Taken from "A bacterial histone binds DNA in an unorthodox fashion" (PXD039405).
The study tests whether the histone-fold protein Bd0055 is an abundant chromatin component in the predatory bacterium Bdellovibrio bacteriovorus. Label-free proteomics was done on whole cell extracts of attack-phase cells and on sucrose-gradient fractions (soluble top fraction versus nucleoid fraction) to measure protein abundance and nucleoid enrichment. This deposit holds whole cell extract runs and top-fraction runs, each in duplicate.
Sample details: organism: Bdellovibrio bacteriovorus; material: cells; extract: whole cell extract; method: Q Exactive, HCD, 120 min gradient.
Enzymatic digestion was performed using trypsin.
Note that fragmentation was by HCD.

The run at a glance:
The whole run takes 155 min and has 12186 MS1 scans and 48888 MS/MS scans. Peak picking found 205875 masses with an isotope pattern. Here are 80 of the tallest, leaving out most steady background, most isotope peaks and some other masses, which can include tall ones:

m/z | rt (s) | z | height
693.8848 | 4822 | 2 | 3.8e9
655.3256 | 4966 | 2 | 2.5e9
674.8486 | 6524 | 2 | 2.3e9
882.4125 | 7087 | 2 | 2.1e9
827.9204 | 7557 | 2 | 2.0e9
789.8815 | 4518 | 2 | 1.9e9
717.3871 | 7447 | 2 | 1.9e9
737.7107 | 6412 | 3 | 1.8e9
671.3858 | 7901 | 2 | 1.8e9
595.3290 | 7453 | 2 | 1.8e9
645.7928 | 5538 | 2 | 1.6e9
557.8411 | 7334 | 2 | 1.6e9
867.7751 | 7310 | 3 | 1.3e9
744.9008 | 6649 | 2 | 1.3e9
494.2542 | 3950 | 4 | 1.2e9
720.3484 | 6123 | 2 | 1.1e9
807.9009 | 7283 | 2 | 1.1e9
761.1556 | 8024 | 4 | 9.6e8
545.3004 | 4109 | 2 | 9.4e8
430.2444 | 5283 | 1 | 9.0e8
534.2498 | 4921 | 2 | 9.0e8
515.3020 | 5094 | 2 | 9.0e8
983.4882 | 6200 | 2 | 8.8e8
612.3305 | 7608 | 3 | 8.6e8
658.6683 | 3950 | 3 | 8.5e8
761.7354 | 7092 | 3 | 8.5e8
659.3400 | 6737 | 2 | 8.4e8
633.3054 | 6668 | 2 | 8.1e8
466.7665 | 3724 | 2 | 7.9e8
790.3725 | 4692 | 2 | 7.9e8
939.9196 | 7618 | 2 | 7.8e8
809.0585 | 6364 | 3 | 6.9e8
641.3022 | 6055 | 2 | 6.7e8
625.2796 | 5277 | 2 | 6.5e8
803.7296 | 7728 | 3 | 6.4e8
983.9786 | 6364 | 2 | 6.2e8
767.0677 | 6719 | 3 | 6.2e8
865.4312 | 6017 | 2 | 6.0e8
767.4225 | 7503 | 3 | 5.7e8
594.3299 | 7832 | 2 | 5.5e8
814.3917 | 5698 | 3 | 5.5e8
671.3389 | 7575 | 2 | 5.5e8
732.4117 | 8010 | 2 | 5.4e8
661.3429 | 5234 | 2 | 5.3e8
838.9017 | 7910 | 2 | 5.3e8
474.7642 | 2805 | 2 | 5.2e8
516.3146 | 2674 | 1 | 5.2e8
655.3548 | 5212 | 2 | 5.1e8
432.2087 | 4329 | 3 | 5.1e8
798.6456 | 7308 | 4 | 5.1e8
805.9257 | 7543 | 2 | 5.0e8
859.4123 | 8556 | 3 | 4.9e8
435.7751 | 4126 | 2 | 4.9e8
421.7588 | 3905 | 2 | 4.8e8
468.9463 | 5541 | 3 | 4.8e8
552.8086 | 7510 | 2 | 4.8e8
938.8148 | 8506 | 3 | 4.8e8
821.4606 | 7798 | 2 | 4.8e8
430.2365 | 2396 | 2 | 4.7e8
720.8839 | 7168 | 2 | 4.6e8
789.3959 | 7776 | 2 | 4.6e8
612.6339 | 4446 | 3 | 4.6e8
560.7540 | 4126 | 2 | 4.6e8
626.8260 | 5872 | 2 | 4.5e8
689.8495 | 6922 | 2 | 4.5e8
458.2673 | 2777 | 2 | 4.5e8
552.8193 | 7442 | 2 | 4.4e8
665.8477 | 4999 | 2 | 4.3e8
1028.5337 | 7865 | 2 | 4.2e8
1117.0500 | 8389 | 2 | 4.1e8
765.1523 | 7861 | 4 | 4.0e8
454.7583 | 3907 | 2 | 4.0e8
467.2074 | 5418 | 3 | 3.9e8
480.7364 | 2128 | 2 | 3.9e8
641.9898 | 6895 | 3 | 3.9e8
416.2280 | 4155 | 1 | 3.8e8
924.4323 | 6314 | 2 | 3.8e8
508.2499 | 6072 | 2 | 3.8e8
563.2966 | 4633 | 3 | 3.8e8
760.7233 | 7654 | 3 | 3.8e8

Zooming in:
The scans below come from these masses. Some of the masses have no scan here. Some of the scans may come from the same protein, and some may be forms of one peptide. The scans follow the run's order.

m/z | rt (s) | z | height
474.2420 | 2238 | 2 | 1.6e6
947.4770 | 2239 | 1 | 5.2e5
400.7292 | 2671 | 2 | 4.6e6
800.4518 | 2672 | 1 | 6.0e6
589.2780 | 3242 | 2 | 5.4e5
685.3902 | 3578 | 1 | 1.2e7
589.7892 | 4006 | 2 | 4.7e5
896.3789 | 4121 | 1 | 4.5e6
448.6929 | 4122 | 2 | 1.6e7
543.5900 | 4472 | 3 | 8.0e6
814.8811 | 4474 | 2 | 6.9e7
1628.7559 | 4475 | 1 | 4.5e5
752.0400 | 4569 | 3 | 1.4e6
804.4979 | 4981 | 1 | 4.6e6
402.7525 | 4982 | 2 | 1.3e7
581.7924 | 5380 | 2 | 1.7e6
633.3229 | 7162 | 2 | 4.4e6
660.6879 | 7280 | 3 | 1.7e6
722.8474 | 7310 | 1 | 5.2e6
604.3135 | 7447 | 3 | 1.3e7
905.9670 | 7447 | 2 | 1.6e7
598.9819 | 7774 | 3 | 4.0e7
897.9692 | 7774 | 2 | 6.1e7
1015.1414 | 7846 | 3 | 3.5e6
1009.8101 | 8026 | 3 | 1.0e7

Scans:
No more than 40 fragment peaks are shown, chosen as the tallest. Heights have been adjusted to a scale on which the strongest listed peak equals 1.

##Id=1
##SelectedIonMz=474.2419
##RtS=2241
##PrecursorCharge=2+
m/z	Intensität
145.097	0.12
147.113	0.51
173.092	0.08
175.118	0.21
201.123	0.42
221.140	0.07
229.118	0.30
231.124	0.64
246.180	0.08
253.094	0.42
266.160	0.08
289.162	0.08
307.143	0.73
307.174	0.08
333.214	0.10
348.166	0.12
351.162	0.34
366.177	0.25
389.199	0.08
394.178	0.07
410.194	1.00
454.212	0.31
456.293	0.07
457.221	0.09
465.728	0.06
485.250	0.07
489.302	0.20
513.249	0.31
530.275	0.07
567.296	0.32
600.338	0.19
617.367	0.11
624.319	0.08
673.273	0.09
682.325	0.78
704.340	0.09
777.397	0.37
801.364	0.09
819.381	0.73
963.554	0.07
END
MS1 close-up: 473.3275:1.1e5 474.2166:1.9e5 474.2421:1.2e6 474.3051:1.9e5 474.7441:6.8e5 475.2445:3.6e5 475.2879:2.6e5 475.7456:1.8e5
Peptide candidates:
- KHDLFC(+57.02)K (near certain, 99%)
From: Trigger factor (tig, Q6MH01)
What each peak is: 147.113: y1 | 307.143: y2 | 454.212: y3 | 567.296: y4 | 682.325: y5 | 819.381: y6 | 410.194: y6++ | 266.160: b2 | 801.364: b6 | 624.319: b5-NH3 | 465.728: parent-NH3++ | 201.123: DL-CO internal | 229.118: DL internal | 253.094: HD internal | 366.177: HDL internal | 513.249: HDLF internal

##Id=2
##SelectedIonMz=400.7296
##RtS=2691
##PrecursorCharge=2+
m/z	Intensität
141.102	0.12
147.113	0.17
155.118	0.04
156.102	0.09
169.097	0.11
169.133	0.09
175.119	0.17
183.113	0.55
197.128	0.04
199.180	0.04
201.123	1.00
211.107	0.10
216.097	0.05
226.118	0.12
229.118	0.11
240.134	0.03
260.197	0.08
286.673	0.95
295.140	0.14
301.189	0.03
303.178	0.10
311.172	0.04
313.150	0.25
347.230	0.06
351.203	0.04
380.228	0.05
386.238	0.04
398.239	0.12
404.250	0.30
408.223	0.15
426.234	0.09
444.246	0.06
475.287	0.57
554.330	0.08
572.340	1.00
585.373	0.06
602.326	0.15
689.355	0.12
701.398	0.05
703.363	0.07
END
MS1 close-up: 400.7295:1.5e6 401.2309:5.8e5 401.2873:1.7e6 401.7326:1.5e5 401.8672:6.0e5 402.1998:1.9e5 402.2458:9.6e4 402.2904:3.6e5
Peptide candidates:
- EVPAGSLK (near certain, 99%)
From: Trigger factor (tig, Q6MH01)
What each peak is: 147.113: y1 | 260.197: y2 | 347.230: y3 | 404.250: y4 | 475.287: y5 | 572.340: y6 | 286.673: y6++ | 229.118: b2 | 386.238: y4-H2O | 554.330: y6-H2O | 211.107: b2-H2O | 201.123: a2 | 141.102: PA-CO internal | 169.097: PA internal | 169.133: VP-CO internal | 197.128: VP internal | 216.097: AGS internal | 226.118: PAG internal | 313.150: PAGS internal | 426.234: PAGSL internal

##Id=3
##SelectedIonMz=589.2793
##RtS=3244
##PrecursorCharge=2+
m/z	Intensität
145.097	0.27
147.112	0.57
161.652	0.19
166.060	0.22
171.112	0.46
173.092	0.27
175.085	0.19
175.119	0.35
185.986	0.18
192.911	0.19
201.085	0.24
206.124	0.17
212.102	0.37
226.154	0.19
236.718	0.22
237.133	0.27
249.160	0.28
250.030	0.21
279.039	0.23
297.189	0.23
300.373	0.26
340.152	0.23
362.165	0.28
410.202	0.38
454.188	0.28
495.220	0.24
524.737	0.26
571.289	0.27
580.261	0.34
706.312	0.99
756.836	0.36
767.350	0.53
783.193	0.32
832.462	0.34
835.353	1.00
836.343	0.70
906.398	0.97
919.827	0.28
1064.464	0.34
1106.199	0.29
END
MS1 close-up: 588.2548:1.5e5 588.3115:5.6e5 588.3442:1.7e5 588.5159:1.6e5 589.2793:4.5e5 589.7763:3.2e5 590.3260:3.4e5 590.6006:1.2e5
Peptide candidates: no reliable match

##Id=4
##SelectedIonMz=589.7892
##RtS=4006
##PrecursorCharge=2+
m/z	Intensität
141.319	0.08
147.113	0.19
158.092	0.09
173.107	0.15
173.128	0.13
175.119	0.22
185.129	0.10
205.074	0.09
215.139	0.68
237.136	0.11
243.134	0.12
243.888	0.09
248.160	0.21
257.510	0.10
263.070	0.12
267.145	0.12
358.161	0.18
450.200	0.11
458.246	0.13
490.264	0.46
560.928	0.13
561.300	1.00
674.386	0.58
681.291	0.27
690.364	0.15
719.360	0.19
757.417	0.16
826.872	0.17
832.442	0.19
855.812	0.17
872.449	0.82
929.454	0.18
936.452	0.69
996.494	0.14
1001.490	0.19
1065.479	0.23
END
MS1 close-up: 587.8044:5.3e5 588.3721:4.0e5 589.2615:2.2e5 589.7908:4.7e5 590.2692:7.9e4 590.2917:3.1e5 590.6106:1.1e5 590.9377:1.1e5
Peptide candidates:
- LEDM(+15.99)IASVER (near certain, 99%)
From: Predicted Zn-dependent protease (Bd0700, Q6MPY8)
What each peak is: 175.119: y1 | 490.264: y4 | 561.300: y5 | 674.386: y6 | 936.452: y8 | 1065.479: y9 | 243.134: b2 | 358.161: b3 | 158.092: y1-NH3 | 757.417: y7-CH4SO | 872.449: y8-CH4SO | 1001.490: y9-CH4SO | 215.139: a2 | 185.129: IA internal | 263.070: DM(+15.99) internal

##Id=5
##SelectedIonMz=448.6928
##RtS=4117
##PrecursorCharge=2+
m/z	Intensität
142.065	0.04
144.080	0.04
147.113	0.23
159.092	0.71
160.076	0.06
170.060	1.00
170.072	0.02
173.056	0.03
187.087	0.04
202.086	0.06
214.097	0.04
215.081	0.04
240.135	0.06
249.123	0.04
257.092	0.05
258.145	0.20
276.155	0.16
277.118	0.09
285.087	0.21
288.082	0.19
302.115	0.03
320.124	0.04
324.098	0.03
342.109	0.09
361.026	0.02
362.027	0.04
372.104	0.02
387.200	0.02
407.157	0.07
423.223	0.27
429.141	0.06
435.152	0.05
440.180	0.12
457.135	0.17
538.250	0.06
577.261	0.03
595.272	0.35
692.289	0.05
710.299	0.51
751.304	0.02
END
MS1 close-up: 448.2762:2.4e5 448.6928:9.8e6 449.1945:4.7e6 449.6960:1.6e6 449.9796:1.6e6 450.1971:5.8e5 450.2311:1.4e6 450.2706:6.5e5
Peptide candidates:
- WDGDFEK (near certain, 99%)
From: Trigger factor (tig, Q6MH01)
What each peak is: 147.113: y1 | 276.155: y2 | 423.223: y3 | 538.250: y4 | 595.272: y5 | 710.299: y6 | 302.115: b2 | 258.145: y2-H2O | 577.261: y5-H2O | 692.289: y6-H2O | 440.180: parent-NH3++ | 173.056: DG internal | 249.123: FE-CO internal | 277.118: FE internal | 288.082: DGD internal | 320.124: GDF internal | 435.152: DGDF internal | 159.092: Imm-W

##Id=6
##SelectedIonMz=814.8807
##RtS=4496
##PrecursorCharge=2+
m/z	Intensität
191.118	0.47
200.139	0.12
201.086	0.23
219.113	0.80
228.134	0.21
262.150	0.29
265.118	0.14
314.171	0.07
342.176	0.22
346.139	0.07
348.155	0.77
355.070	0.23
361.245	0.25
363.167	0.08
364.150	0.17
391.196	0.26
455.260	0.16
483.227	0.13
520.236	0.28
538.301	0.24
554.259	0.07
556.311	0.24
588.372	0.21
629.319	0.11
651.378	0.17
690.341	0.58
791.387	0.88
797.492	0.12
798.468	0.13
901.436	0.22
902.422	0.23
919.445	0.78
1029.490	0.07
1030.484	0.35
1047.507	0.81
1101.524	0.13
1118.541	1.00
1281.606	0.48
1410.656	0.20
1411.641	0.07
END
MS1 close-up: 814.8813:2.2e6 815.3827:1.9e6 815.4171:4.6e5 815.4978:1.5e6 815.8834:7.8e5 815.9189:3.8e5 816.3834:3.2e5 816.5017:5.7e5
Peptide candidates:
- FAEYAQQTGIEESR (near certain, 99%)
From: Trigger factor (tig, Q6MH01)
What each peak is: 262.150: y2 | 391.196: y3 | 520.236: y4 | 690.341: y6 | 791.387: y7 | 919.445: y8 | 1047.507: y9 | 1118.541: y10 | 1281.606: y11 | 1410.656: y12 | 219.113: b2 | 348.155: b3 | 901.436: y8-H2O | 902.422: y8-NH3 | 1029.490: y9-H2O | 1030.484: y9-NH3 | 1101.524: y10-NH3 | 191.118: a2 | 201.086: AE internal | 346.139: AEY-H2O internal | 363.167: YAQ internal | 364.150: AEY internal

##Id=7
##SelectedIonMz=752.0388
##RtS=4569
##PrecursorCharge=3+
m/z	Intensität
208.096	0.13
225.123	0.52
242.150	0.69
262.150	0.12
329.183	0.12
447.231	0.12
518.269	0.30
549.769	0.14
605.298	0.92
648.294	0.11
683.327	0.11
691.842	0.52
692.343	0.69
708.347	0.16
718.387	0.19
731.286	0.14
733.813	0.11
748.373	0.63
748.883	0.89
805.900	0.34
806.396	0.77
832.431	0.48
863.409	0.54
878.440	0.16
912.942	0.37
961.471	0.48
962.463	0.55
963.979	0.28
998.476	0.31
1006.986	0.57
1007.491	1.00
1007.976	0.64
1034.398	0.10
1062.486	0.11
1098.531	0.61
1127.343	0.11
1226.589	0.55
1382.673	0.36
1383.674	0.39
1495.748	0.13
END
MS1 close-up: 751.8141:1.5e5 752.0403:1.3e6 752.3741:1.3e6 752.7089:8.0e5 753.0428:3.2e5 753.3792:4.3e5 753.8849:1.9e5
Peptide candidates: no peptide assigned

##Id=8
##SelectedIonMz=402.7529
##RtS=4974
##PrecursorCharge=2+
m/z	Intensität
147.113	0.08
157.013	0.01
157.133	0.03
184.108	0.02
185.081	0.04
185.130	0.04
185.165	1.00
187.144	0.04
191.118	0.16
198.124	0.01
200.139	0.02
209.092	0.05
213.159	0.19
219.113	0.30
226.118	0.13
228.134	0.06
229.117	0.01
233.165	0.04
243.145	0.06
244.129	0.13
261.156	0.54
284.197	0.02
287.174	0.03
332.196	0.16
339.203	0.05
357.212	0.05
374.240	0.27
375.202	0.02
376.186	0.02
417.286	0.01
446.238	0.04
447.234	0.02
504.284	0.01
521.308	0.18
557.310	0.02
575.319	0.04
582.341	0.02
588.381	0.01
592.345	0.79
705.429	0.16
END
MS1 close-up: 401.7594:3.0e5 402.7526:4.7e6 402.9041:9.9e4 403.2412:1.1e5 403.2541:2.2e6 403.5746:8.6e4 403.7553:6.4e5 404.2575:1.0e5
Peptide candidates:
- VIAFLNK (near certain, 99%)
From: Trigger factor (tig, Q6MH01)
What each peak is: 147.113: y1 | 261.156: y2 | 374.240: y3 | 521.308: y4 | 592.345: y5 | 705.429: y6 | 213.159: b2 | 284.197: b3 | 243.145: y2-H2O | 244.129: y2-NH3 | 357.212: y3-NH3 | 504.284: y4-NH3 | 575.319: y5-NH3 | 185.165: a2 | 157.133: IA-CO internal | 185.130: IA internal | 191.118: AF-CO internal | 200.139: LN-CO internal | 219.113: AF internal | 228.134: LN internal | 332.196: IAF internal | 375.202: FLN internal | 446.238: AFLN internal

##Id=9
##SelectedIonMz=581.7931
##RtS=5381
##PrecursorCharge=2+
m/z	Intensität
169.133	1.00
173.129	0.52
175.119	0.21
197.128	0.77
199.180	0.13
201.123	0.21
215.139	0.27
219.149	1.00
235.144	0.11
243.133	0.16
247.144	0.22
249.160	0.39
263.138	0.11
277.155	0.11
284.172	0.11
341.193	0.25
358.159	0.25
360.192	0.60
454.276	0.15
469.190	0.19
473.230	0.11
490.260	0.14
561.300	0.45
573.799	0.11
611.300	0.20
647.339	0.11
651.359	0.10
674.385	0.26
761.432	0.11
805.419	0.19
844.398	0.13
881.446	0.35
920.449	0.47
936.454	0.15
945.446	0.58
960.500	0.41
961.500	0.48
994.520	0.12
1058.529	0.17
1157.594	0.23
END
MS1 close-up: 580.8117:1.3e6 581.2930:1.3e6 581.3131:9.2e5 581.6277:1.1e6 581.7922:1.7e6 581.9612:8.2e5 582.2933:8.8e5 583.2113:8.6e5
Compared with scan 4, the neutral mass is about 15.99 Da lighter. The peaks in common include that scan's b2, b3, y1, y4, y5 and y6. Moved by the same mass: scan 4's y8 to 920.449.
Peptide candidates:
- LEDMIASVER (near certain, 99%)
From: Predicted Zn-dependent protease (Bd0700, Q6MPY8)
What each peak is: 175.119: y1 | 490.260: y4 | 561.300: y5 | 674.385: y6 | 805.419: y7 | 920.449: y8 | 243.133: b2 | 358.159: b3 | 473.230: y4-NH3 | 215.139: a2

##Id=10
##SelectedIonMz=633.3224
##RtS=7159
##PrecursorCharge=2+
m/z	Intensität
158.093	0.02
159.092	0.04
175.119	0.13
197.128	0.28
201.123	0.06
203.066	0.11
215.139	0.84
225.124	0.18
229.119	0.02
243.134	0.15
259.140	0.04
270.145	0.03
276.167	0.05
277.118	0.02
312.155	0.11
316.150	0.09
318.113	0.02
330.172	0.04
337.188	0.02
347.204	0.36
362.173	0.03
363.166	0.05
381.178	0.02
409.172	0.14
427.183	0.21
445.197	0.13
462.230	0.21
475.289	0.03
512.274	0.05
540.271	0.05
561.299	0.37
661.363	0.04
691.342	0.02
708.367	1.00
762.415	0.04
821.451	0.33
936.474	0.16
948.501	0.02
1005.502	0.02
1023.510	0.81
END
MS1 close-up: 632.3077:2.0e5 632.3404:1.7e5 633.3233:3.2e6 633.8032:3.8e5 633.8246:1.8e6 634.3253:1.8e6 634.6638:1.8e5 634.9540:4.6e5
Peptide candidates:
- EISDIFVDATR (near certain, 99%)
From: Predicted Zn-dependent protease (Bd0700, Q6MPY8)
What each peak is: 175.119: y1 | 276.167: y2 | 347.204: y3 | 462.230: y4 | 561.299: y5 | 708.367: y6 | 821.451: y7 | 936.474: y8 | 1023.510: y9 | 243.134: b2 | 445.197: b4 | 158.093: y1-NH3 | 259.140: y2-NH3 | 691.342: y6-NH3 | 1005.502: y9-H2O | 225.124: b2-H2O | 312.155: b3-H2O | 427.183: b4-H2O | 540.271: b5-H2O | 215.139: a2 | 201.123: IS internal | 203.066: SD internal | 229.119: DI internal | 316.150: ISD internal | 362.173: FVD internal

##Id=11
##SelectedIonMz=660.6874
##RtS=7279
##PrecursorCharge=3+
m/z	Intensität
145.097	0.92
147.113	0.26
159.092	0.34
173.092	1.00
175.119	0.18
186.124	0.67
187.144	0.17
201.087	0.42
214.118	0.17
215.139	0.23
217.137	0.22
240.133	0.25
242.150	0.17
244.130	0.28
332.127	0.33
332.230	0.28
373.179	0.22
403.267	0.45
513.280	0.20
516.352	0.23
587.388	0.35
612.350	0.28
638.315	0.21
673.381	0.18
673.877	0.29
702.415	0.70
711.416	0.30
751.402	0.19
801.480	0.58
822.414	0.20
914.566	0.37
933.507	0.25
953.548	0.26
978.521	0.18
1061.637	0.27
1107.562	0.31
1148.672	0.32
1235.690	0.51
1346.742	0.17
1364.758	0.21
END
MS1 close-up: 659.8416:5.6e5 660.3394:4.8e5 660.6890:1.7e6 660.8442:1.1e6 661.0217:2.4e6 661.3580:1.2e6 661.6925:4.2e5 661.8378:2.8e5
Peptide candidates:
- TAAEMIQSSFLVDAIAK(+57.02)K (very likely, 85%)
From: Trigger factor (tig, Q6MH01)
What each peak is: 147.113: y1 | 332.230: y2 | 403.267: y3 | 516.352: y4 | 587.388: y5 | 702.415: y6 | 801.480: y7 | 914.566: y8 | 1061.637: y9 | 1148.672: y10 | 1235.690: y11 | 173.092: b2 | 244.130: b3 | 1346.742: y12-NH3 | 673.381: y12-H2O++ | 673.877: y12-NH3++ | 145.097: a2 | 201.087: AE internal | 242.150: IQ internal | 332.127: AEM internal

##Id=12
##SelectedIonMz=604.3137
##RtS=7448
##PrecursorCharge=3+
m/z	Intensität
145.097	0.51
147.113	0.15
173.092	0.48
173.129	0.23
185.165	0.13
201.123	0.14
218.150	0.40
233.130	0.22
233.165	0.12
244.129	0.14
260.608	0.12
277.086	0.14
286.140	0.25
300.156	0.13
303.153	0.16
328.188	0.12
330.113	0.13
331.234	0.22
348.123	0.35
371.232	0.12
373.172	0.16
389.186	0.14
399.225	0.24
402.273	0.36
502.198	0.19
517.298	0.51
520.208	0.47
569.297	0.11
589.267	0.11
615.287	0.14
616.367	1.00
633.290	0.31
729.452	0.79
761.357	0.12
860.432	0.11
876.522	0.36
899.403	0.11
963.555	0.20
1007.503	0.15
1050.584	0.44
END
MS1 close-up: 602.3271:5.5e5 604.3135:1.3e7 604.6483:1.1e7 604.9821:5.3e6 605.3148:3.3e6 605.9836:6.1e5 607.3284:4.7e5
Relative to scan 11, this peptide measures about 169.12 Da lighter. The peaks in common include that scan's b2, b3 and y1.
Peptide candidates:
- TAAEM(+15.99)IQSSFLVDAIAK (near certain, 99%)
From: Trigger factor (tig, Q6MH01)
What each peak is: 147.113: y1 | 218.150: y2 | 331.234: y3 | 402.273: y4 | 517.298: y5 | 616.367: y6 | 729.452: y7 | 876.522: y8 | 963.555: y9 | 1050.584: y10 | 173.092: b2 | 244.129: b3 | 373.172: b4 | 520.208: b5 | 633.290: b6 | 761.357: b7 | 201.123: y2-NH3 | 502.198: b5-H2O | 569.297: b6-CH4SO | 615.287: b6-H2O | 145.097: a2 | 277.086: EM(+15.99) internal | 286.140: VDA internal | 300.156: DAI internal | 328.188: LVD internal | 330.113: AEM(+15.99)-H2O internal | 348.123: AEM(+15.99) internal | 389.186: M(+15.99)IQ internal | 399.225: LVDA internal

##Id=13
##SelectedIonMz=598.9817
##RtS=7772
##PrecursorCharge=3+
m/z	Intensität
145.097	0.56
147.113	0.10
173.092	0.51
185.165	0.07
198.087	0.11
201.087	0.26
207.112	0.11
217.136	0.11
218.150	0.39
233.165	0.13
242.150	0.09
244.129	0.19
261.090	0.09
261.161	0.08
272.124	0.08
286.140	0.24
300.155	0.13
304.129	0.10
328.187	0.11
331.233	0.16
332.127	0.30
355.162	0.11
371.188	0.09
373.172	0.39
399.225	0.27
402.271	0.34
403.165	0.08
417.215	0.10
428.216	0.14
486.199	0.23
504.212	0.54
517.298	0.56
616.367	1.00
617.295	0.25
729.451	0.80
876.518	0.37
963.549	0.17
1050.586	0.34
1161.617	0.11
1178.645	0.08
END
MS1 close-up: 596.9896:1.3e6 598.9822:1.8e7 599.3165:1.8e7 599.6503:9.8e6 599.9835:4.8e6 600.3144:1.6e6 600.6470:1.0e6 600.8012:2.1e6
Against scan 12, this peptide measures about 16.00 Da lighter. The peaks in common include scan 12's y3, y4, y5, y6, y7, y8, y9 and y10. Moved by the same mass: that scan's b5 to 504.212, b6 to 617.295.
Peptide candidates:
- TAAEMIQSSFLVDAIAK (near certain, 99%)
From: Trigger factor (tig, Q6MH01)
What each peak is: 147.113: y1 | 218.150: y2 | 331.233: y3 | 402.271: y4 | 517.298: y5 | 616.367: y6 | 729.451: y7 | 876.518: y8 | 963.549: y9 | 1050.586: y10 | 1178.645: y11 | 173.092: b2 | 244.129: b3 | 373.172: b4 | 504.212: b5 | 617.295: b6 | 1161.617: y11-NH3 | 355.162: b4-H2O | 486.199: b5-H2O | 145.097: a2 | 201.087: AE internal | 233.165: FL-CO internal | 242.150: IQ internal | 261.090: EM internal | 261.161: FL internal | 272.124: AAE internal | 286.140: VDA internal | 300.155: DAI internal | 328.187: LVD internal | 332.127: AEM internal | 399.225: LVDA internal | 403.165: AAEM internal

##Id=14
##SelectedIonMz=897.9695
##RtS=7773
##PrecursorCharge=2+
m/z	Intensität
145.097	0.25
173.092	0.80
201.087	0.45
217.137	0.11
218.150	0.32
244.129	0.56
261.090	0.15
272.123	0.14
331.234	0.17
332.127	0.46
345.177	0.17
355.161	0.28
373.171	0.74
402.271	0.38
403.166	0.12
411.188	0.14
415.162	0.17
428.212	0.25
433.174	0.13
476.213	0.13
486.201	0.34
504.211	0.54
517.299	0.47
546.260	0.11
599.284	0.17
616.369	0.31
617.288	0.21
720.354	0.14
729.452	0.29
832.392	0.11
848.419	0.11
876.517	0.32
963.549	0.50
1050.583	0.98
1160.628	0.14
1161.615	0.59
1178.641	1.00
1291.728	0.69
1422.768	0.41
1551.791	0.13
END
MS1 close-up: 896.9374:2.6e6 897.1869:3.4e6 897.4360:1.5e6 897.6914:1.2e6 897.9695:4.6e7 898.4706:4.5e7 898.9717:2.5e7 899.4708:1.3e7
The same neutral mass as scan 13, in a different charge state and at about the same time. Shared peaks include that scan's y4, y5, y6, y7, y8, y9, y10 and y11.
Peptide candidates:
- TAAEMIQSSFLVDAIAK (near certain, 99%)
From: Trigger factor (tig, Q6MH01)
What each peak is: 218.150: y2 | 331.234: y3 | 402.271: y4 | 517.299: y5 | 616.369: y6 | 729.452: y7 | 876.517: y8 | 963.549: y9 | 1050.583: y10 | 1178.641: y11 | 1291.728: y12 | 1422.768: y13 | 1551.791: y14 | 173.092: b2 | 244.129: b3 | 373.171: b4 | 504.211: b5 | 832.392: b8 | 1160.628: y11-H2O | 1161.615: y11-NH3 | 355.161: b4-H2O | 486.201: b5-H2O | 599.284: b6-H2O | 145.097: a2 | 345.177: a4 | 201.087: AE internal | 261.090: EM internal | 272.123: AAE internal | 332.127: AEM internal | 403.166: AAEM internal

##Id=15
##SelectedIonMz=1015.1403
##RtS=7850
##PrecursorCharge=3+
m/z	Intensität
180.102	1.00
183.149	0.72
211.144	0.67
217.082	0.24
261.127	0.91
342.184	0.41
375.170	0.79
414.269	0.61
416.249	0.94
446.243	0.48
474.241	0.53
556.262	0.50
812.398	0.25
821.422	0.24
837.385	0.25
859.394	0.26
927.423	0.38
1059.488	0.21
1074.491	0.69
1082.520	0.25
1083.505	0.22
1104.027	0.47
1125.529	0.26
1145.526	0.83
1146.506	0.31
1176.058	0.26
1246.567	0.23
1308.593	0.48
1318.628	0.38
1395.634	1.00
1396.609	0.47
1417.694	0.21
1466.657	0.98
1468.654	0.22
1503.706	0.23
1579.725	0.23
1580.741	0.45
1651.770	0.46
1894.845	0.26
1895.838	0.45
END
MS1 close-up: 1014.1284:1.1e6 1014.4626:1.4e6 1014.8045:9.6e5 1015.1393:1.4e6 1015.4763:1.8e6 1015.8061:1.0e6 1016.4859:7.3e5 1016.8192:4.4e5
Peptide candidates:
- LM(+15.99)NVTFDPTIEDALASYAFDDSGHPATK as its M+1 isotope (near certain, 99%)
From: Predicted Zn-dependent protease (Bd0700, Q6MPY8)
What each peak is: 416.249: y4 | 812.398: y8 | 927.423: y9 | 1074.491: y10 | 1145.526: y11 | 1308.593: y12 | 1395.634: y13 | 1466.657: y14 | 1579.725: y15 | 1894.845: y18 | 261.127: b2 | 375.170: b3 | 474.241: b4 | 837.385: b7 | 446.243: a4 | 556.262: PTIED internal | 1580.741: y15 isotope | 1895.838: y18 isotope

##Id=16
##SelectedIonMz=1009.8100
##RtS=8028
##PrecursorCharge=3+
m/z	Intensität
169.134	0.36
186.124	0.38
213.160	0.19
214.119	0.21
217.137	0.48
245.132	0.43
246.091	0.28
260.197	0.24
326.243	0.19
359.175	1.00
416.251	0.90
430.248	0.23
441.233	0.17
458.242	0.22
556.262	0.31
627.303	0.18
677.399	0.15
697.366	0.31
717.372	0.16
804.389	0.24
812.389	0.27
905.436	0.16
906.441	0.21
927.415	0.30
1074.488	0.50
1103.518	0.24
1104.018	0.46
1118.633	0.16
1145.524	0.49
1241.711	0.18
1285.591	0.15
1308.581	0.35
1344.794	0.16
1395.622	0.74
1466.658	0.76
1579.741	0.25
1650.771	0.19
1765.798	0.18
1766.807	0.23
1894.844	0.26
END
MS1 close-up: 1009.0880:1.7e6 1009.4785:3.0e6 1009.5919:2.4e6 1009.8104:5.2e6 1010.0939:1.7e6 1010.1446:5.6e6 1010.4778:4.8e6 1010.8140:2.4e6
Peptide candidates:
- LMNVTFDPTIEDALASYAFDDSGHPATK as its M+1 isotope (near certain, 99%)
From: Predicted Zn-dependent protease (Bd0700, Q6MPY8)
What each peak is: 416.251: y4 | 697.366: y7 | 812.389: y8 | 927.415: y9 | 1074.488: y10 | 1145.524: y11 | 1308.581: y12 | 1395.622: y13 | 1466.658: y14 | 1579.741: y15 | 1650.771: y16 | 1765.798: y17 | 1894.844: y18 | 1103.518: y21++ | 245.132: b2 | 359.175: b3 | 458.242: b4 | 217.137: a2 | 430.248: a4 | 186.124: NV-CO internal | 214.119: NV internal | 246.091: MN internal | 441.233: PTIE internal | 556.262: PTIED internal | 1104.018: y21++ isotope | 1766.807: y17 isotope

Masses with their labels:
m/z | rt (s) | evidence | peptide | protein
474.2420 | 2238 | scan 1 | KHDLFC(+57.02)K | tig
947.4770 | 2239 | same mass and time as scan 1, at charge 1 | KHDLFC(+57.02)K | tig
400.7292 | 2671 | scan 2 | EVPAGSLK | tig
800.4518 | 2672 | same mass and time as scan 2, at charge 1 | EVPAGSLK | tig
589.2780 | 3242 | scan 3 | unknown | -
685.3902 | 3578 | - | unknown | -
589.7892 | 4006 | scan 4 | LEDM(+15.99)IASVER | Predicted Zn-dependent protease (Q6MPY8)
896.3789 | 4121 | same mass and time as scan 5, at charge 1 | WDGDFEK | tig
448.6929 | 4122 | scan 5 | WDGDFEK | tig
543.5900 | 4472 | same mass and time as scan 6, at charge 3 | FAEYAQQTGIEESR | tig
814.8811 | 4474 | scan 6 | FAEYAQQTGIEESR | tig
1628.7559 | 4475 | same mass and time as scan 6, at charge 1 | FAEYAQQTGIEESR | tig
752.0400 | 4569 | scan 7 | unknown | -
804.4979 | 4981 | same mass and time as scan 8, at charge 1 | VIAFLNK | tig
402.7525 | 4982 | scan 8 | VIAFLNK | tig
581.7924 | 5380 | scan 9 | LEDMIASVER | Predicted Zn-dependent protease (Q6MPY8)
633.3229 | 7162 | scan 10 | EISDIFVDATR | Predicted Zn-dependent protease (Q6MPY8)
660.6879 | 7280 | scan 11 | TAAEMIQSSFLVDAIAK(+57.02)K | tig
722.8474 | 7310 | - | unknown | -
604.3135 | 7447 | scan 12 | TAAEM(+15.99)IQSSFLVDAIAK | tig
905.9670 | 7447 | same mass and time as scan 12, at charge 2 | TAAEM(+15.99)IQSSFLVDAIAK | tig
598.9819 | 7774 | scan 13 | TAAEMIQSSFLVDAIAK | tig
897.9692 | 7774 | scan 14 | TAAEMIQSSFLVDAIAK | tig
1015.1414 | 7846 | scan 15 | LM(+15.99)NVTFDPTIEDALASYAFDDSGHPATK as its M+1 isotope | Predicted Zn-dependent protease (Q6MPY8)
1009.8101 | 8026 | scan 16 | LMNVTFDPTIEDALASYAFDDSGHPATK as its M+1 isotope | Predicted Zn-dependent protease (Q6MPY8)

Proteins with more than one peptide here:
- Scans 1, 2, 5, 6, 8, 11, 12, 13 and 14: 7 peptides of Trigger factor (tig, Q6MH01). These scans cover residues 340-370, 378-391, 414-420 and 426-433 of its 437 residues.
- Scans 4, 9, 10, 15 and 16: 3 peptides of Predicted Zn-dependent protease (Bd0700, Q6MPY8). These scans cover residues 119-129, 285-312 and 367-376 of its 473 residues.